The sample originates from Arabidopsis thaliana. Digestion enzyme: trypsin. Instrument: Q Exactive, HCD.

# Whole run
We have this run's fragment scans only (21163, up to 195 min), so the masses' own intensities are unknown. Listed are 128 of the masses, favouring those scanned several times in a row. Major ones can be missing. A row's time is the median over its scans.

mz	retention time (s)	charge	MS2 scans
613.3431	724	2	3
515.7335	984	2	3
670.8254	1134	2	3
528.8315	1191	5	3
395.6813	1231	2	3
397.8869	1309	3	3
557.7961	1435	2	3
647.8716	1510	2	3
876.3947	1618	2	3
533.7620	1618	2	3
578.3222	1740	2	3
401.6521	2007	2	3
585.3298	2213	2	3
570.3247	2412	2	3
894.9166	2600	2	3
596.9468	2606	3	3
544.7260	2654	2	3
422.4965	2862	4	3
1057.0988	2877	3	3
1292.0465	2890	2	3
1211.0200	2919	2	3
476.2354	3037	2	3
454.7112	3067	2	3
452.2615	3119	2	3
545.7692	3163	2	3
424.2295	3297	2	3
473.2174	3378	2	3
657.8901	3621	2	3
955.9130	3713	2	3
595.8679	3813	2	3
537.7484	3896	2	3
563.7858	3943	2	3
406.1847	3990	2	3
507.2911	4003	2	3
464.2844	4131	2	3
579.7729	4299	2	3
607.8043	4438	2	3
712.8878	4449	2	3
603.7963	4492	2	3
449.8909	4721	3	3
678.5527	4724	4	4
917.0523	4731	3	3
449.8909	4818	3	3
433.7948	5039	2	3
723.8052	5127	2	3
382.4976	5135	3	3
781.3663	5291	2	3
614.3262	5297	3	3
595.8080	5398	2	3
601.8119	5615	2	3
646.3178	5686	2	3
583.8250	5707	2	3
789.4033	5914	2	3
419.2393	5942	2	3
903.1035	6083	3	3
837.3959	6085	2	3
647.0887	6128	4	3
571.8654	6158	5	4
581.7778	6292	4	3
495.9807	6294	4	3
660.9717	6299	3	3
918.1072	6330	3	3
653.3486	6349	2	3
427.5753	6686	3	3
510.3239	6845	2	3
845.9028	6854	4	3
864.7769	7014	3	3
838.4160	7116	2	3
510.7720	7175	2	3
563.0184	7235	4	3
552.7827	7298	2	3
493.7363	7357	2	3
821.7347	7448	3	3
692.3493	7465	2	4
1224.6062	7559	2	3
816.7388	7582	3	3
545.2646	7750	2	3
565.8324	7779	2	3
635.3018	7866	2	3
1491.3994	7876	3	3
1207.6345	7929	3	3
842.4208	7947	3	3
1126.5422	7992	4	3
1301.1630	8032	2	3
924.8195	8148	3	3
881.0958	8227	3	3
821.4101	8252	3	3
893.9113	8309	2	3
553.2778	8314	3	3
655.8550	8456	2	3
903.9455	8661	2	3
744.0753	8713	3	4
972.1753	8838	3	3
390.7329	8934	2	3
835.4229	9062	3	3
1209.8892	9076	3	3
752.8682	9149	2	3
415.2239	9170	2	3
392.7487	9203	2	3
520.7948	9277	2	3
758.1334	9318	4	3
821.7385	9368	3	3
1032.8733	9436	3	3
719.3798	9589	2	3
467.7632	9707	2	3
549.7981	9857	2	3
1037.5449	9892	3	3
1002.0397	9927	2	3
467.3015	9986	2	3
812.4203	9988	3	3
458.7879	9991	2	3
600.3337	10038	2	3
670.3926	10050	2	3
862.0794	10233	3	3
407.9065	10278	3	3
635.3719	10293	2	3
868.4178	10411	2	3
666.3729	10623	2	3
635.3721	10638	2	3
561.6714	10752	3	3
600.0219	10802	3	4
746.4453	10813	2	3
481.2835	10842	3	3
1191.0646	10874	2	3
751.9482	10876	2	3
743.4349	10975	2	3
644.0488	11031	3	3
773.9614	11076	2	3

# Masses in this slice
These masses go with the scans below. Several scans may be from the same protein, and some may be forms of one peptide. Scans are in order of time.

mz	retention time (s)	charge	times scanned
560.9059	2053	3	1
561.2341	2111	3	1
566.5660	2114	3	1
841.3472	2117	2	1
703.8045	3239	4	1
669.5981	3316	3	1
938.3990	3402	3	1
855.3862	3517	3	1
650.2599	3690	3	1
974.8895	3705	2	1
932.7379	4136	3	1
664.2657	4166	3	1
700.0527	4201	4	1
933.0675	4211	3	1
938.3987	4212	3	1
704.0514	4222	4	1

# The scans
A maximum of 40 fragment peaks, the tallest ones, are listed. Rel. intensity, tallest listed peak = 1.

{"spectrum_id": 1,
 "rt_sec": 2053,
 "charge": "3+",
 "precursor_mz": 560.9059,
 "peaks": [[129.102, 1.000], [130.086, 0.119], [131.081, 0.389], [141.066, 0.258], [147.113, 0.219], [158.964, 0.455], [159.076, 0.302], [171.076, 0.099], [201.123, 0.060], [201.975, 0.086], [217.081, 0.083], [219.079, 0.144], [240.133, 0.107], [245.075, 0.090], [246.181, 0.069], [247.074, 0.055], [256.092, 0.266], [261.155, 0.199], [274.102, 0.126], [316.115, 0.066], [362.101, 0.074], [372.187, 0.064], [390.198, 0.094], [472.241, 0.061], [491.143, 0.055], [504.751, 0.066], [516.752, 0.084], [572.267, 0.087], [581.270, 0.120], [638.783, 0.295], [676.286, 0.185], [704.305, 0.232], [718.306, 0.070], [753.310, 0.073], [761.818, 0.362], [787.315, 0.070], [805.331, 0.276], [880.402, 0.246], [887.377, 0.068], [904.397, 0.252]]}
Fragment matches:
| m/z | ion |
|---|---|
| 147.113 | y1 +K |
| 261.155 | y2 +N |
| 131.081 | y2²⁺ |
| 390.198 | y3 +E |
| 676.286 | y6 +NGD |
| 805.331 | y7 +E |
| 904.397 | y8 +V |
| 516.752 | y9²⁺ +K |
| 581.270 | y10²⁺ +E |
| 638.783 | y11²⁺ +D |
| 704.305 | y12²⁺ +M |
| 761.818 | y13²⁺ +D |
| 159.076 | b2 +GT |
| 274.102 | b3 +D |
| 129.102 | y1-H2O |
| 130.086 | y1-NH3 |
| 372.187 | y3-H2O |
| 787.315 | y7-H2O |
| 887.377 | y8-NH3 |
| 572.267 | y10-H2O²⁺ |
| 753.310 | y13-NH3²⁺ |
| 141.066 | b2-H2O |
| 256.092 | b3-H2O |
| 217.081 | internal-TD |
| 219.079 | internal-DM-CO |
| 245.075 | internal-DE |
| 247.074 | internal-DM |
| 362.101 | internal-DMD |
| 472.241 | internal-DEKV |
| 491.143 | internal-DMDE |
Possible identities:
* GTDMDEKVENGDENK | 99%
Source protein: DEK domain-containing chromatin-associated protein 3 (DEK3, Q9SUA1)

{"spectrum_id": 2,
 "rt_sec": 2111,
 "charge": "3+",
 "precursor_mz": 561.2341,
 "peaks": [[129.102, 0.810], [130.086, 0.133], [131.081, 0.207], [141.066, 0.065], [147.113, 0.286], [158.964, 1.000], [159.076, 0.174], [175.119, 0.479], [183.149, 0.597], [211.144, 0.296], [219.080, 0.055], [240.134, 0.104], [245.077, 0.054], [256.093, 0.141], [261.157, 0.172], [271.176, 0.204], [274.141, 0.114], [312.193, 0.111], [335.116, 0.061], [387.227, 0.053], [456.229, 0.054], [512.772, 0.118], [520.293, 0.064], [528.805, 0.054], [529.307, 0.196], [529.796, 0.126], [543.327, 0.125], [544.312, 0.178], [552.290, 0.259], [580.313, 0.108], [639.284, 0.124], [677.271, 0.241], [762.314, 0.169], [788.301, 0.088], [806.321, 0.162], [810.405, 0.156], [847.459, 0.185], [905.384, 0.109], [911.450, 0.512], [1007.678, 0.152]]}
Compared with scan 1, this peptide measures about 0.98 Da heavier. The peaks in common include scan 1's b2, y1, y2 and y2²⁺. Moved by the same mass, divided by the ion's charge: scan 1's y6 to 677.271, y7 to 806.321, y8 to 905.384, y11²⁺ to 639.284, y13²⁺ to 762.314.
Fragment matches:
| m/z | ion |
|---|---|
| 147.113 | y1 +K |
| 261.157 | y2 +N |
| 131.081 | y2²⁺ |
| 677.271 | y6 |
| 806.321 | y7 +E |
| 905.384 | y8 +V |
| 639.284 | y11²⁺ +DEK |
| 762.314 | y13²⁺ +DM |
| 159.076 | b2 +GT |
| 129.102 | y1-H2O |
| 130.086 | y1-NH3 |
| 788.301 | y7-H2O |
| 141.066 | b2-H2O |
| 256.093 | b3-H2O |
Possible identities:
* GTDMDEKVEN[+0.9840]GDENK | 90%
Source protein: DEK domain-containing chromatin-associated protein 3 (DEK3, Q9SUA1)

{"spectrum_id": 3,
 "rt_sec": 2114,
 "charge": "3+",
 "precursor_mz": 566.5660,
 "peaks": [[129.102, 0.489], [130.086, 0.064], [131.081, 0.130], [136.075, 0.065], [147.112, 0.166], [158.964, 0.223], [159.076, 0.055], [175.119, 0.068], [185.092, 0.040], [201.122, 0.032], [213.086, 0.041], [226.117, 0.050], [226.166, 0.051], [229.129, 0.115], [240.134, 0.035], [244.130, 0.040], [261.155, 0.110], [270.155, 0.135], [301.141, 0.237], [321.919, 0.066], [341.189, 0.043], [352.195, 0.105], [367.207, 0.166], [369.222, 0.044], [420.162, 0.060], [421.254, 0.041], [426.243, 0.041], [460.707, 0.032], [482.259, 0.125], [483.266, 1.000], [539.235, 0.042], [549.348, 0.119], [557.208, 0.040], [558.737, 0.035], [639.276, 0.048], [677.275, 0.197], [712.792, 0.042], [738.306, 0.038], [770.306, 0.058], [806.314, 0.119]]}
Compared with scan 2, the neutral mass is about 16.00 Da heavier. Shared peaks include that scan's b2, y1, y2, y2²⁺, y6, y7 and y11²⁺. Moved by the same mass, divided by the ion's charge: that scan's y13²⁺ to 770.306.
Fragment matches:
| m/z | ion |
|---|---|
| 147.112 | y1 +K |
| 261.155 | y2 +N |
| 131.081 | y2²⁺ |
| 677.275 | y6 |
| 806.314 | y7 +E |
| 639.276 | y11²⁺ |
| 712.792 | y12²⁺ +M[+15.9949] |
| 770.306 | y13²⁺ +D |
| 159.076 | b2 +GT |
| 129.102 | y1-H2O |
| 130.086 | y1-NH3 |
| 244.130 | y2-NH3 |
| 738.306 | y13-CH4SO²⁺ |
Possible identities:
* GTDM[+15.9949]DEKVEN[+0.9840]GDENK | 90%
Source protein: DEK domain-containing chromatin-associated protein 3 (DEK3, Q9SUA1)

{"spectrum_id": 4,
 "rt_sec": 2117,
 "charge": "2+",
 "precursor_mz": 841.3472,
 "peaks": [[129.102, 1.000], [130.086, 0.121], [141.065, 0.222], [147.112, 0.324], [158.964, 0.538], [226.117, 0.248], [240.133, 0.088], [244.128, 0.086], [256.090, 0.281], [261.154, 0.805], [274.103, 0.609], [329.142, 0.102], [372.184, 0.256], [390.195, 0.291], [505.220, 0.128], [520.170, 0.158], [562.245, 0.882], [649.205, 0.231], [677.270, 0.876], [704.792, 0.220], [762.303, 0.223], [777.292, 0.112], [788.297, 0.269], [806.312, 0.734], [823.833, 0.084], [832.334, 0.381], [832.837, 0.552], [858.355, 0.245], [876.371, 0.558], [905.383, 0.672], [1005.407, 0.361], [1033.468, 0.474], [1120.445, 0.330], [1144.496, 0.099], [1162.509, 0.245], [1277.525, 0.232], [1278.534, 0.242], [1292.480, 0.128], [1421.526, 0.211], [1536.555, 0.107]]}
The same neutral mass as scan 2, at another charge and at about the same time. Recurring here: that scan's y1, y2, y6, y7, y8 and y13²⁺.
Fragment matches:
| m/z | ion |
|---|---|
| 147.112 | y1 +K |
| 261.154 | y2 +N |
| 390.195 | y3 +E |
| 505.220 | y4 +D |
| 562.245 | y5 +G |
| 677.270 | y6 +N[+0.9840] |
| 806.312 | y7 +E |
| 905.383 | y8 +V |
| 1033.468 | y9 +K |
| 1162.509 | y10 +E |
| 1277.525 | y11 +D |
| 704.792 | y12²⁺ +M |
| 762.303 | y13²⁺ +D |
| 274.103 | b3 +GTD |
| 520.170 | b5 +MD |
| 649.205 | b6 +E |
| 777.292 | b7 +K |
| 876.371 | b8 +V |
| 1005.407 | b9 +E |
| 1120.445 | b10 +N[+0.9840] |
| 1292.480 | b12 +GD |
| 1421.526 | b13 +E |
| 129.102 | y1-H2O |
| 130.086 | y1-NH3 |
| 244.128 | y2-NH3 |
| 372.184 | y3-H2O |
| 788.297 | y7-H2O |
| 1144.496 | y10-H2O |
| 141.065 | b2-H2O |
| 256.090 | b3-H2O |
| 858.355 | b8-H2O |
| 832.334 | precursor-H2O²⁺ |
| 832.837 | precursor-NH3²⁺ |
| 1278.534 | y11 isotope |
Possible identities:
* GTDMDEKVEN[+0.9840]GDENK | 99%
Source protein: DEK domain-containing chromatin-associated protein 3 (DEK3, Q9SUA1)

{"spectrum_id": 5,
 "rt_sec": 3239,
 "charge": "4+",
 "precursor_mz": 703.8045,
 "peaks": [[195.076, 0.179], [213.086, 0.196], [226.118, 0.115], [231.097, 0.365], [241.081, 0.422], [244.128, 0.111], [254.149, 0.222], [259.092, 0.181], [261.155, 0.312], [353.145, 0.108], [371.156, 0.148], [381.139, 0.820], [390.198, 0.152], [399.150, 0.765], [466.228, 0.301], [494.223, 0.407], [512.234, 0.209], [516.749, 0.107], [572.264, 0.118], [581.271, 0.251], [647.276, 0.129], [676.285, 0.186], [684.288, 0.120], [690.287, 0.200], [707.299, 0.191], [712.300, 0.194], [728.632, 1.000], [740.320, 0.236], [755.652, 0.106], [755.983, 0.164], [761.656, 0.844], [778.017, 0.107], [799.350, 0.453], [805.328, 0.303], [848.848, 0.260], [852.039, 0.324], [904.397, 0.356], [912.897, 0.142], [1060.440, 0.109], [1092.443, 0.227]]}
Relative to scan 1, the neutral mass is about 1131.49 Da heavier. Shared peaks include scan 1's y2, y3, y6, y7, y8, y9²⁺ and y10²⁺.
Fragment matches:
| m/z | ion |
|---|---|
| 261.155 | y2 +NK |
| 390.198 | y3 +E |
| 676.285 | y6 +NGD |
| 805.328 | y7 +E |
| 904.397 | y8 +V |
| 516.749 | y9²⁺ +K |
| 581.271 | y10²⁺ +E |
| 712.300 | y12²⁺ +M[+15.9949]D |
| 848.848 | y15²⁺ +GTD |
| 912.897 | y16²⁺ +K |
| 647.276 | y17³⁺ +D |
| 690.287 | y18³⁺ +E |
| 1092.443 | y19²⁺ +D |
| 728.632 | y19³⁺ |
| 761.656 | y20³⁺ +V |
| 799.350 | y21³⁺ +L |
| 852.039 | y23³⁺ +GT |
| 259.092 | b2 +EE |
| 244.128 | y2-NH3 |
| 572.264 | y10-H2O²⁺ |
| 241.081 | b2-H2O |
| 399.150 | b4-H2O |
| 512.234 | b5-H2O |
| 1060.440 | b19-NH3²⁺ |
| 231.097 | a2 |
Possible identities:
* EEGTLVDEDKGTDM[+15.9949]DEKVENGDENK | 99%
Source protein: DEK domain-containing chromatin-associated protein 3 (DEK3, Q9SUA1)

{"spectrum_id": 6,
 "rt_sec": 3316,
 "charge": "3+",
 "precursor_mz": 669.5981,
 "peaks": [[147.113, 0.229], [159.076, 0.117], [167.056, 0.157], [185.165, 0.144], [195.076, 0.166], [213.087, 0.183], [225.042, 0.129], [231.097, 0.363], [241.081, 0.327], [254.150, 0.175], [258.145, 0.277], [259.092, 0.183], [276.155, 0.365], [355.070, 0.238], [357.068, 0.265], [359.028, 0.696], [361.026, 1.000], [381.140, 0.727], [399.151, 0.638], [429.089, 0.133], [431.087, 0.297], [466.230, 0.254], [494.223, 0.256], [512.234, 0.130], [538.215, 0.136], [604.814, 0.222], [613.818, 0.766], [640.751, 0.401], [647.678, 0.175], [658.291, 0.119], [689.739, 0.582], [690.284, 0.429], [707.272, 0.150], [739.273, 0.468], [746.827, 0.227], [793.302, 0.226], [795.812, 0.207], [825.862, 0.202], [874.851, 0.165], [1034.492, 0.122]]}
Fragment matches:
| m/z | ion |
|---|---|
| 147.113 | y1 +K |
| 276.155 | y2 +E |
| 538.215 | y4 +M[+15.9949]D |
| 689.739 | y11²⁺ |
| 739.273 | y12²⁺ +V |
| 795.812 | y13²⁺ +L |
| 874.851 | y15²⁺ +GT |
| 259.092 | b2 +EE |
| 258.145 | y2-H2O |
| 793.302 | y7-H3PO4 |
| 640.751 | y11-H3PO4²⁺ |
| 690.284 | y12-H3PO4²⁺ |
| 707.272 | y12-CH4SO²⁺ |
| 746.827 | y13-H3PO4²⁺ |
| 825.862 | y15-H3PO4²⁺ |
| 241.081 | b2-H2O |
| 399.151 | b4-H2O |
| 512.234 | b5-H2O |
| 231.097 | a2 |
| 159.076 | internal-GT |
Possible identities:
* EEGTLVDEDKGT[+79.9663]DM[+15.9949]DEK | 95%
Source protein: DEK domain-containing chromatin-associated protein 3 (DEK3, Q9SUA1)

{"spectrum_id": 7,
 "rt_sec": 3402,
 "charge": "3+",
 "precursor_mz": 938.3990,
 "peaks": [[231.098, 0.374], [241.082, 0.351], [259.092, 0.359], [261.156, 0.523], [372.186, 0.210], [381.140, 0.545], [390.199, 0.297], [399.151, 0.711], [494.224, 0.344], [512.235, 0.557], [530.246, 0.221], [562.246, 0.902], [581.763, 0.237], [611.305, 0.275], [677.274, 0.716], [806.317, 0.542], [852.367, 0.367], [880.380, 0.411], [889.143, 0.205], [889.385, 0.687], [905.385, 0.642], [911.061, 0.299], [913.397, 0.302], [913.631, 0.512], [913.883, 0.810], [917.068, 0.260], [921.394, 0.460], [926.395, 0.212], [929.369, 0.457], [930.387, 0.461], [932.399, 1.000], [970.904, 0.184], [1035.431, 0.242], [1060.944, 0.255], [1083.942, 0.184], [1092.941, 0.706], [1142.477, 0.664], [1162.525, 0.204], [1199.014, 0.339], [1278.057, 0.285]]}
Compared with scan 5, this peptide measures about 0.99 Da heavier. The peaks in common include scan 5's b2, y2 and y3. Moved by the same mass, divided by the ion's charge: scan 5's y6 to 677.274, y7 to 806.317, y8 to 905.385, y10²⁺ to 581.763, y16²⁺ to 913.397.
Fragment matches:
| m/z | ion |
|---|---|
| 261.156 | y2 +NK |
| 390.199 | y3 +E |
| 562.246 | y5 +GD |
| 677.274 | y6 +N[+0.9840] |
| 806.317 | y7 +E |
| 905.385 | y8 +V |
| 1162.525 | y10 +EK |
| 581.763 | y10²⁺ |
| 913.397 | y16²⁺ |
| 970.904 | y17²⁺ +D |
| 1035.431 | y18²⁺ +E |
| 1092.941 | y19²⁺ +D |
| 1142.477 | y20²⁺ +V |
| 1199.014 | y21²⁺ +L |
| 1278.057 | y23²⁺ +GT |
| 852.367 | y23³⁺ |
| 259.092 | b2 +EE |
| 530.246 | b5 +GTL |
| 372.186 | y3-H2O |
| 1060.944 | y19-CH4SO²⁺ |
| 1083.942 | y19-H2O²⁺ |
| 241.082 | b2-H2O |
| 399.151 | b4-H2O |
| 512.235 | b5-H2O |
| 611.305 | b6-H2O |
| 231.098 | a2 |
| 917.068 | precursor-CH4SO³⁺ |
| 932.399 | precursor-H2O³⁺ |
Possible identities:
* EEGTLVDEDKGTDM[+15.9949]DEKVEN[+0.9840]GDENK | 99%
Source protein: DEK domain-containing chromatin-associated protein 3 (DEK3, Q9SUA1)

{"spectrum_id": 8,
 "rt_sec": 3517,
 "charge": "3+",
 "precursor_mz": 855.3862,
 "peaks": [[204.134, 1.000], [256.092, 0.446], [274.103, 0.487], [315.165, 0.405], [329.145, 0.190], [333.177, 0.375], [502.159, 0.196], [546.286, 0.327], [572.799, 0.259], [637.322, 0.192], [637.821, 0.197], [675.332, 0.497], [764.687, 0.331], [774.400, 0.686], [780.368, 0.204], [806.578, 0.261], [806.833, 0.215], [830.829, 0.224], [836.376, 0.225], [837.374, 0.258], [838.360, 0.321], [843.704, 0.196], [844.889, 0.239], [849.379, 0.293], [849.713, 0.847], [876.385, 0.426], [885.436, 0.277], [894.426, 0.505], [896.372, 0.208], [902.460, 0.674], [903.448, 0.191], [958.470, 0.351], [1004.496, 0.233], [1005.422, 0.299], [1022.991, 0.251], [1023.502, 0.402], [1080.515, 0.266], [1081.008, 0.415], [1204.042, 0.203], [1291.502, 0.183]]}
Against scan 1, the neutral mass is about 883.44 Da heavier. Recurring here: that scan's b3. Shifted by that mass, divided by the ion's charge: scan 1's y2²⁺ to 572.799 (y10²⁺ here), y9²⁺ to 958.470 (y17²⁺ here), y10²⁺ to 1022.991 (y18²⁺ here), y11²⁺ to 1080.515 (y19²⁺ here).
Fragment matches:
| m/z | ion |
|---|---|
| 204.134 | y2 +GK |
| 333.177 | y3 +E |
| 546.286 | y5 +NV |
| 675.332 | y6 +E |
| 774.400 | y7 +V |
| 902.460 | y8 +Q |
| 572.799 | y10²⁺ +NK |
| 637.322 | y11²⁺ +E |
| 780.368 | y14²⁺ +NGD |
| 844.889 | y15²⁺ +E |
| 894.426 | y16²⁺ +V |
| 958.470 | y17²⁺ +K |
| 1022.991 | y18²⁺ +E |
| 1080.515 | y19²⁺ +D |
| 274.103 | b3 +GTD |
| 876.385 | b8 |
| 1005.422 | b9 +E |
| 1291.502 | b12 +NGD |
| 315.165 | y3-H2O |
| 885.436 | y8-NH3 |
| 836.376 | y15-NH3²⁺ |
| 256.092 | b3-H2O |
| 502.159 | b5-H2O |
| 849.379 | precursor-H2O³⁺ |
| 849.713 | precursor-NH3³⁺ |
| 637.821 | y11²⁺ isotope |
| 1023.502 | y18²⁺ isotope |
| 1081.008 | y19²⁺ isotope |
Possible identities:
* GTDMDEKVENGDENKQVENVEGK | 99%
Source protein: DEK domain-containing chromatin-associated protein 3 (DEK3, Q9SUA1)

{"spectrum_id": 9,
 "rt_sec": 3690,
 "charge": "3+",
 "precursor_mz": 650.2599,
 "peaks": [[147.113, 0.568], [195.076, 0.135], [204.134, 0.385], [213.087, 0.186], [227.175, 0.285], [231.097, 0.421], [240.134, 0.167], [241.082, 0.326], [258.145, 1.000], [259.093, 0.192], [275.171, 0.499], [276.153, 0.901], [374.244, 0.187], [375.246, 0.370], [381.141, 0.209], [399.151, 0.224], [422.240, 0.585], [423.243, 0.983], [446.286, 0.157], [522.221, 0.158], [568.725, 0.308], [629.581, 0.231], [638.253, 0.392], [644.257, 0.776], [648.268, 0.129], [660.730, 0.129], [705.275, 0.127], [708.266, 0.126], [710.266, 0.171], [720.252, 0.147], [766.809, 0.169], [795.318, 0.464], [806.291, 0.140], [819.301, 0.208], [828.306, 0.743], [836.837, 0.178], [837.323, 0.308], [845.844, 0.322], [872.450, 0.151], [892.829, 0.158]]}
Relative to scan 6, the neutral mass is about 58.01 Da lighter. Shared peaks include that scan's b2, y1 and y2. Shifted by that mass, divided by the ion's charge: scan 6's y11²⁺ to 660.730, y12²⁺ to 710.266, y13²⁺ to 766.809, y15²⁺ to 845.844.
Fragment matches:
| m/z | ion |
|---|---|
| 147.113 | y1 +K |
| 276.153 | y2 +E |
| 522.221 | y4 +MD |
| 795.318 | y7 +GTD |
| 660.730 | y11²⁺ |
| 710.266 | y12²⁺ +V |
| 766.809 | y13²⁺ +L |
| 845.844 | y15²⁺ +GT |
| 259.093 | b2 +EE |
| 258.145 | y2-H2O |
| 836.837 | y15-H2O²⁺ |
| 241.082 | b2-H2O |
| 399.151 | b4-H2O |
| 568.725 | b10-H2O²⁺ |
| 705.275 | b13-H2O²⁺ |
| 828.306 | b15-H2O²⁺ |
| 892.829 | b16-H2O²⁺ |
| 231.097 | a2 |
| 644.257 | precursor-H2O³⁺ |
Possible identities:
* EEGTLVDEDKGTDMDEK and a calcium ion in place of two protons (+37.947 Da), position not fixed by the fragments | 90%
Source protein: DEK domain-containing chromatin-associated protein 3 (DEK3, Q9SUA1)

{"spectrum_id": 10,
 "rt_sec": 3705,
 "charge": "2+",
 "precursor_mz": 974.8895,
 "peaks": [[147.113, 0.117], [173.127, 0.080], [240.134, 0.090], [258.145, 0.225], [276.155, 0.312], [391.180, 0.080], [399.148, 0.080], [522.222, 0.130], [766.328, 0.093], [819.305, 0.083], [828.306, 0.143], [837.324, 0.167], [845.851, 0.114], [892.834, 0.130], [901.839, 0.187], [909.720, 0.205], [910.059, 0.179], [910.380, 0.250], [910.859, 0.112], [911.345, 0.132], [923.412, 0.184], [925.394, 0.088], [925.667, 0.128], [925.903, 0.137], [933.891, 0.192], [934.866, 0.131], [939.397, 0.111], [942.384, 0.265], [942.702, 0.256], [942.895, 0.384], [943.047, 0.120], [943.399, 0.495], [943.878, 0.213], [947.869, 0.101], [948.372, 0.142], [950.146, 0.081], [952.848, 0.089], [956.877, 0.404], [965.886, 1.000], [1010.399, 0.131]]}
Same neutral mass as scan 9, at another charge and at about the same time. A modification may sit on another residue here, which would move the fragments between the two sites. Shared peaks include that scan's y1, y2, y4 and y15²⁺.
Fragment matches:
| m/z | ion |
|---|---|
| 147.113 | y1 +K |
| 276.155 | y2 +E |
| 391.180 | y3 +D |
| 522.222 | y4 +M |
| 923.412 | y8 |
| 845.851 | y15²⁺ |
| 910.380 | y16²⁺ +E |
| 911.345 | b8 |
| 837.324 | b15²⁺ |
| 901.839 | b16²⁺ +E |
| 258.145 | y2-H2O |
| 399.148 | b4-H2O |
| 828.306 | b15-H2O²⁺ |
| 892.834 | b16-H2O²⁺ |
| 965.886 | precursor-H2O²⁺ |
Possible identities:
* EEGTLVDEDKGTDMDEK and a potassium ion in place of a proton (+37.956 Da), position not fixed by the fragments | 90%
Source protein: DEK domain-containing chromatin-associated protein 3 (DEK3, Q9SUA1)

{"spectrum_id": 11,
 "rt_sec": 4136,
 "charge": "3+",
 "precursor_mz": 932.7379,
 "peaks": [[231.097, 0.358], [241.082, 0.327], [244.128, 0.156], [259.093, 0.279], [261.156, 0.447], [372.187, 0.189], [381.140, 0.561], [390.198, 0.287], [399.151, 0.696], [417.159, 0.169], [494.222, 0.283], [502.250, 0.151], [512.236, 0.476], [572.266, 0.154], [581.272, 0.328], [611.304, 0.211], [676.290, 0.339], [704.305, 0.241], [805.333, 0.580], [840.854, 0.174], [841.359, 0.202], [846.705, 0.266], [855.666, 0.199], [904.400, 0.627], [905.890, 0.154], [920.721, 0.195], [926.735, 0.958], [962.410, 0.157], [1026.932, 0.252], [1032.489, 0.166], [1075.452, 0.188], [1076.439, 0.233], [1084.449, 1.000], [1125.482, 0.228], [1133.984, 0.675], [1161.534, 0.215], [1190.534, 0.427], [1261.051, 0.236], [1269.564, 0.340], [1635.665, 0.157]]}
Compared with scan 5, the neutral mass is about 16.00 Da lighter. Shared peaks include that scan's b2, y2, y3, y6, y7, y8 and y10²⁺. Moved by the same mass, divided by the ion's charge: that scan's y12²⁺ to 704.305, y15²⁺ to 840.854, y19²⁺ to 1084.449, y23³⁺ to 846.705.
Fragment matches:
| m/z | ion |
|---|---|
| 261.156 | y2 +NK |
| 390.198 | y3 +E |
| 676.290 | y6 +NGD |
| 805.333 | y7 +E |
| 904.400 | y8 +V |
| 1032.489 | y9 +K |
| 1161.534 | y10 +E |
| 581.272 | y10²⁺ |
| 704.305 | y12²⁺ +MD |
| 840.854 | y15²⁺ +GTD |
| 962.410 | y17²⁺ +DK |
| 1026.932 | y18²⁺ +E |
| 1084.449 | y19²⁺ +D |
| 1133.984 | y20²⁺ +V |
| 1190.534 | y21²⁺ +L |
| 1269.564 | y23²⁺ +GT |
| 846.705 | y23³⁺ |
| 259.093 | b2 +EE |
| 417.159 | b4 +GT |
| 1635.665 | b15 |
| 244.128 | y2-NH3 |
| 372.187 | y3-H2O |
| 572.266 | y10-H2O²⁺ |
| 1075.452 | y19-H2O²⁺ |
| 1261.051 | y23-NH3²⁺ |
| 241.082 | b2-H2O |
| 399.151 | b4-H2O |
| 512.236 | b5-H2O |
| 611.304 | b6-H2O |
| 231.097 | a2 |
| 926.735 | precursor-H2O³⁺ |
| 841.359 | y15²⁺ isotope |
Possible identities:
* EEGTLVDEDKGTDMDEKVENGDENK | 99%
Source protein: DEK domain-containing chromatin-associated protein 3 (DEK3, Q9SUA1)

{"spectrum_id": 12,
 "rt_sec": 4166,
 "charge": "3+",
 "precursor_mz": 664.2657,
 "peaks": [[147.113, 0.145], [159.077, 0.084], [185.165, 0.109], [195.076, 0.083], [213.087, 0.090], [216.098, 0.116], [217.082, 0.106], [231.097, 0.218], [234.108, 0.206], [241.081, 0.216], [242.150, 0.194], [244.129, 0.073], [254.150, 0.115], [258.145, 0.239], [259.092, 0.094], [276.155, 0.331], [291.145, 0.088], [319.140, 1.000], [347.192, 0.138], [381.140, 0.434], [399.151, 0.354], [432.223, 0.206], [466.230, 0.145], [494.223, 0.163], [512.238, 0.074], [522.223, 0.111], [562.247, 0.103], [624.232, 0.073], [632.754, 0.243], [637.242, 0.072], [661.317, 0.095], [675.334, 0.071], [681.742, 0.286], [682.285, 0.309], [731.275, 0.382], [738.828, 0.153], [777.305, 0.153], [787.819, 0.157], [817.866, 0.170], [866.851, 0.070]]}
Against scan 6, this peptide measures about 16.00 Da lighter. Shared peaks include that scan's b2, y1 and y2. Moved by the same mass, divided by the ion's charge: scan 6's y4 to 522.223, y11²⁺ to 681.742, y12²⁺ to 731.275, y13²⁺ to 787.819, y15²⁺ to 866.851.
Fragment matches:
| m/z | ion |
|---|---|
| 147.113 | y1 +K |
| 276.155 | y2 +E |
| 522.223 | y4 +MD |
| 624.232 | y10²⁺ |
| 681.742 | y11²⁺ +D |
| 731.275 | y12²⁺ +V |
| 787.819 | y13²⁺ +L |
| 866.851 | y15²⁺ +GT |
| 259.092 | b2 +EE |
| 258.145 | y2-H2O |
| 777.305 | y7-H3PO4 |
| 632.754 | y11-H3PO4²⁺ |
| 682.285 | y12-H3PO4²⁺ |
| 738.828 | y13-H3PO4²⁺ |
| 817.866 | y15-H3PO4²⁺ |
| 241.081 | b2-H2O |
| 399.151 | b4-H2O |
| 512.238 | b5-H2O |
| 231.097 | a2 |
| 159.077 | internal-GT |
| 244.129 | internal-DK |
Possible identities:
* EEGTLVDEDKGT[+79.9663]DMDEK | 95%
Source protein: DEK domain-containing chromatin-associated protein 3 (DEK3, Q9SUA1)

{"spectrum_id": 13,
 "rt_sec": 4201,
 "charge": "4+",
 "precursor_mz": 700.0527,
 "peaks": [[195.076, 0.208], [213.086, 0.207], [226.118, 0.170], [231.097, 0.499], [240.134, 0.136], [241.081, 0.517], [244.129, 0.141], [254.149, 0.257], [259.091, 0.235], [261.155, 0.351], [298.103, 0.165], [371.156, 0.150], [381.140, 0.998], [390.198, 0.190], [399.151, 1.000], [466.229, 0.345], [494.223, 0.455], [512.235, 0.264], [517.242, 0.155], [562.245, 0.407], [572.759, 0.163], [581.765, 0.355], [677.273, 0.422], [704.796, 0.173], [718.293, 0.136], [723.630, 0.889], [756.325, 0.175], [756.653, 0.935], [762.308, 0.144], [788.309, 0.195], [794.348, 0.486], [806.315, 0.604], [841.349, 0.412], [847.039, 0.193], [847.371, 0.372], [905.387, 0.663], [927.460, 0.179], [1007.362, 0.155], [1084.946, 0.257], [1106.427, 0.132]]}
Compared with scan 11, this peptide measures about 0.99 Da heavier. Shared peaks include scan 11's b2, y2 and y3. Shifted by that mass, divided by the ion's charge: that scan's y6 to 677.273, y7 to 806.315, y8 to 905.387, y10²⁺ to 581.765, y12²⁺ to 704.796.
Fragment matches:
| m/z | ion |
|---|---|
| 261.155 | y2 +NK |
| 390.198 | y3 +E |
| 562.245 | y5 +GD |
| 677.273 | y6 +N[+0.9840] |
| 806.315 | y7 +E |
| 905.387 | y8 +V |
| 517.242 | y9²⁺ +K |
| 581.765 | y10²⁺ +E |
| 704.796 | y12²⁺ +MD |
| 762.308 | y13²⁺ +D |
| 841.349 | y15²⁺ +GT |
| 1084.946 | y19²⁺ |
| 723.630 | y19³⁺ |
| 756.653 | y20³⁺ +V |
| 794.348 | y21³⁺ +L |
| 847.039 | y23³⁺ +GT |
| 259.091 | b2 +EE |
| 244.129 | y2-NH3 |
| 788.309 | y7-H2O |
| 572.759 | y10-H2O²⁺ |
| 241.081 | b2-H2O |
| 298.103 | b3-H2O |
| 399.151 | b4-H2O |
| 512.235 | b5-H2O |
| 231.097 | a2 |
| 847.371 | y23³⁺ isotope |
Possible identities:
* EEGTLVDEDKGTDMDEKVEN[+0.9840]GDENK | 99%
Source protein: DEK domain-containing chromatin-associated protein 3 (DEK3, Q9SUA1)

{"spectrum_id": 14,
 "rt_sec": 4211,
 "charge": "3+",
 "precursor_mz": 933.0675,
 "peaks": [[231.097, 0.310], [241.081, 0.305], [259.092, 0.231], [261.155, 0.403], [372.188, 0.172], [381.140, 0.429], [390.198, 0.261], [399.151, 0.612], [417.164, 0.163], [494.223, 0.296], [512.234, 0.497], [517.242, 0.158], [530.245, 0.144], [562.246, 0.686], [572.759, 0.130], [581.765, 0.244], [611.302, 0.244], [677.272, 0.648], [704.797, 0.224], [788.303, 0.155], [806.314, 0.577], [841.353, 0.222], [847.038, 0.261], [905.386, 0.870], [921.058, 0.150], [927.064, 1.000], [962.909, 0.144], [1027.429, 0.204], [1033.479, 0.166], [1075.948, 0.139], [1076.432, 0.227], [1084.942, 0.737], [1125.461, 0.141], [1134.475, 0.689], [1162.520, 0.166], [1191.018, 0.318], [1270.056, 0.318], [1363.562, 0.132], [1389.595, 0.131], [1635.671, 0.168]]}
Same neutral mass as scan 13, at another charge and at about the same time. Shared peaks include scan 13's y7, y8, y9²⁺, y10²⁺, y12²⁺, y15²⁺, y19²⁺ and y23³⁺.
Fragment matches:
| m/z | ion |
|---|---|
| 261.155 | y2 +NK |
| 390.198 | y3 +E |
| 562.246 | y5 +GD |
| 677.272 | y6 +N[+0.9840] |
| 806.314 | y7 +E |
| 905.386 | y8 +V |
| 1033.479 | y9 +K |
| 517.242 | y9²⁺ |
| 1162.520 | y10 +E |
| 581.765 | y10²⁺ |
| 704.797 | y12²⁺ +MD |
| 841.353 | y15²⁺ +GTD |
| 962.909 | y17²⁺ +DK |
| 1027.429 | y18²⁺ +E |
| 1084.942 | y19²⁺ +D |
| 1134.475 | y20²⁺ +V |
| 1191.018 | y21²⁺ +L |
| 1270.056 | y23²⁺ +GT |
| 847.038 | y23³⁺ |
| 259.092 | b2 +EE |
| 417.164 | b4 +GT |
| 530.245 | b5 +L |
| 1389.595 | b13 |
| 1635.671 | b15 +MD |
| 372.188 | y3-H2O |
| 788.303 | y7-H2O |
| 572.759 | y10-H2O²⁺ |
| 1076.432 | y19-NH3²⁺ |
| 1125.461 | y20-H2O²⁺ |
| 241.081 | b2-H2O |
| 399.151 | b4-H2O |
| 512.234 | b5-H2O |
| 611.302 | b6-H2O |
| 231.097 | a2 |
| 927.064 | precursor-H2O³⁺ |
Possible identities:
* EEGTLVDEDKGTDMDEKVEN[+0.9840]GDENK | 99%
Source protein: DEK domain-containing chromatin-associated protein 3 (DEK3, Q9SUA1)

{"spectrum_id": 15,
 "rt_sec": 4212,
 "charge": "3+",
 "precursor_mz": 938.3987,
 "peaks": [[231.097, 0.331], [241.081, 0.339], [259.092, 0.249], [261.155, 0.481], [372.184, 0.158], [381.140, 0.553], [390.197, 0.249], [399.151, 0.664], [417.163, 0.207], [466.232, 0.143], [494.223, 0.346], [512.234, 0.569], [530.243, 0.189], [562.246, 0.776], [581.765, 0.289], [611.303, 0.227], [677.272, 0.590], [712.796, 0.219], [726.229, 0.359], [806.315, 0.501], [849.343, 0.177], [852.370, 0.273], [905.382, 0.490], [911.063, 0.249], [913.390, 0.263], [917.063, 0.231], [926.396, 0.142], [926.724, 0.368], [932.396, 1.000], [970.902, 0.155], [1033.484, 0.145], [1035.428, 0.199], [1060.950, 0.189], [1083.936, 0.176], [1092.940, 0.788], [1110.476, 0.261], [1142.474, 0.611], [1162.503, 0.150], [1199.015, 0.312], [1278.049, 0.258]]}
Same precursor as scan 7, but 13 min later. The peaks in common include that scan's y16²⁺, y17²⁺, y18²⁺, y19²⁺, y20²⁺, y21²⁺, y23²⁺ and y23³⁺.
Fragment matches:
| m/z | ion |
|---|---|
| 261.155 | y2 +NK |
| 390.197 | y3 +E |
| 562.246 | y5 +GD |
| 677.272 | y6 +N[+0.9840] |
| 806.315 | y7 +E |
| 905.382 | y8 +V |
| 1033.484 | y9 +K |
| 581.765 | y10²⁺ +E |
| 712.796 | y12²⁺ +M[+15.9949]D |
| 849.343 | y15²⁺ +GTD |
| 913.390 | y16²⁺ +K |
| 970.902 | y17²⁺ +D |
| 1035.428 | y18²⁺ +E |
| 1092.940 | y19²⁺ +D |
| 1142.474 | y20²⁺ +V |
| 1199.015 | y21²⁺ +L |
| 1278.049 | y23²⁺ +GT |
| 852.370 | y23³⁺ |
| 259.092 | b2 +EE |
| 417.163 | b4 +GT |
| 530.243 | b5 +L |
| 372.184 | y3-H2O |
| 1083.936 | y19-H2O²⁺ |
| 1110.476 | y20-CH4SO²⁺ |
| 241.081 | b2-H2O |
| 399.151 | b4-H2O |
| 512.234 | b5-H2O |
| 611.303 | b6-H2O |
| 231.097 | a2 |
| 917.063 | precursor-CH4SO³⁺ |
| 932.396 | precursor-H2O³⁺ |
Possible identities:
* EEGTLVDEDKGTDM[+15.9949]DEKVEN[+0.9840]GDENK | 99%
Source protein: DEK domain-containing chromatin-associated protein 3 (DEK3, Q9SUA1)

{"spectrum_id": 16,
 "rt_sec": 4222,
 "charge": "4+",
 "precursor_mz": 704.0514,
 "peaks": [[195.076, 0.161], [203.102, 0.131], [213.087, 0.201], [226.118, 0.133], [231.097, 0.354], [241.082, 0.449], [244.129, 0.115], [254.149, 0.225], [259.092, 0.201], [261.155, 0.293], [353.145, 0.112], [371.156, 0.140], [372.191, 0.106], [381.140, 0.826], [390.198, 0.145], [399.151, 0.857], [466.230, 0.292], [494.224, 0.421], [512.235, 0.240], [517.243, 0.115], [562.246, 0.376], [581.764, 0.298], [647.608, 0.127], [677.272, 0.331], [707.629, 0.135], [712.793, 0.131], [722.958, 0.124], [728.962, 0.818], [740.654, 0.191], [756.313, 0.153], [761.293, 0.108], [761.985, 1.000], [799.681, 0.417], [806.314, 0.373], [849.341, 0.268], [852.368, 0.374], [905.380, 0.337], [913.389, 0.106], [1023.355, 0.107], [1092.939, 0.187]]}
Same neutral mass as scan 7, in a different charge state, but 14 min later. Shared peaks include that scan's y5, y6, y7, y8, y10²⁺, y16²⁺, y19²⁺ and y23³⁺.
Fragment matches:
| m/z | ion |
|---|---|
| 261.155 | y2 +NK |
| 390.198 | y3 +E |
| 562.246 | y5 +GD |
| 677.272 | y6 +N[+0.9840] |
| 806.314 | y7 +E |
| 905.380 | y8 +V |
| 517.243 | y9²⁺ +K |
| 581.764 | y10²⁺ +E |
| 712.793 | y12²⁺ +M[+15.9949]D |
| 849.341 | y15²⁺ +GTD |
| 913.389 | y16²⁺ +K |
| 647.608 | y17³⁺ +D |
| 1092.939 | y19²⁺ +DE |
| 728.962 | y19³⁺ |
| 761.985 | y20³⁺ +V |
| 799.681 | y21³⁺ +L |
| 852.368 | y23³⁺ +GT |
| 259.092 | b2 +EE |
| 244.129 | y2-NH3 |
| 372.191 | y3-H2O |
| 241.082 | b2-H2O |
| 399.151 | b4-H2O |
| 512.235 | b5-H2O |
| 231.097 | a2 |
Possible identities:
* EEGTLVDEDKGTDM[+15.9949]DEKVEN[+0.9840]GDENK | 99%
Source protein: DEK domain-containing chromatin-associated protein 3 (DEK3, Q9SUA1)

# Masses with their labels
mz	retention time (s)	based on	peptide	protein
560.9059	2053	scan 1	GTDMDEKVENGDENK	DEK3
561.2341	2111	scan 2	GTDMDEKVEN[+0.9840]GDENK	DEK3
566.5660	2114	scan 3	GTDM[+15.9949]DEKVEN[+0.9840]GDENK	DEK3
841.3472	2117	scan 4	GTDMDEKVEN[+0.9840]GDENK	DEK3
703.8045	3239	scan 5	EEGTLVDEDKGTDM[+15.9949]DEKVENGDENK	DEK3
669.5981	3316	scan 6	EEGTLVDEDKGT[+79.9663]DM[+15.9949]DEK	DEK3
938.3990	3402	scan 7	EEGTLVDEDKGTDM[+15.9949]DEKVEN[+0.9840]GDENK	DEK3
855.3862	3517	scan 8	GTDMDEKVENGDENKQVENVEGK	DEK3
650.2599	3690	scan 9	EEGTLVDEDKGTDMDEK with a calcium ion in place of two protons (+37.947 Da); the site is not settled	DEK3
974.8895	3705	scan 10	EEGTLVDEDKGTDMDEK and a potassium ion in place of a proton (+37.956 Da), position not fixed by the fragments	DEK3
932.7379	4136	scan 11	EEGTLVDEDKGTDMDEKVENGDENK	DEK3
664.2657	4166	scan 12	EEGTLVDEDKGT[+79.9663]DMDEK	DEK3
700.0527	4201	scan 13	EEGTLVDEDKGTDMDEKVEN[+0.9840]GDENK	DEK3
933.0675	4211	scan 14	EEGTLVDEDKGTDMDEKVEN[+0.9840]GDENK	DEK3
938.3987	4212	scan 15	EEGTLVDEDKGTDM[+15.9949]DEKVEN[+0.9840]GDENK	DEK3
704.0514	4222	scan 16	EEGTLVDEDKGTDM[+15.9949]DEKVEN[+0.9840]GDENK	DEK3

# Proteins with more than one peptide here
- Scans 1, 2, 3, 4, 5, 6, 7, 8, 9, 10, 11, 12, 13, 14, 15 and 16: 4 peptides of DEK domain-containing chromatin-associated protein 3 (DEK3, Q9SUA1). These scans cover residues 183-215 of its 763 residues.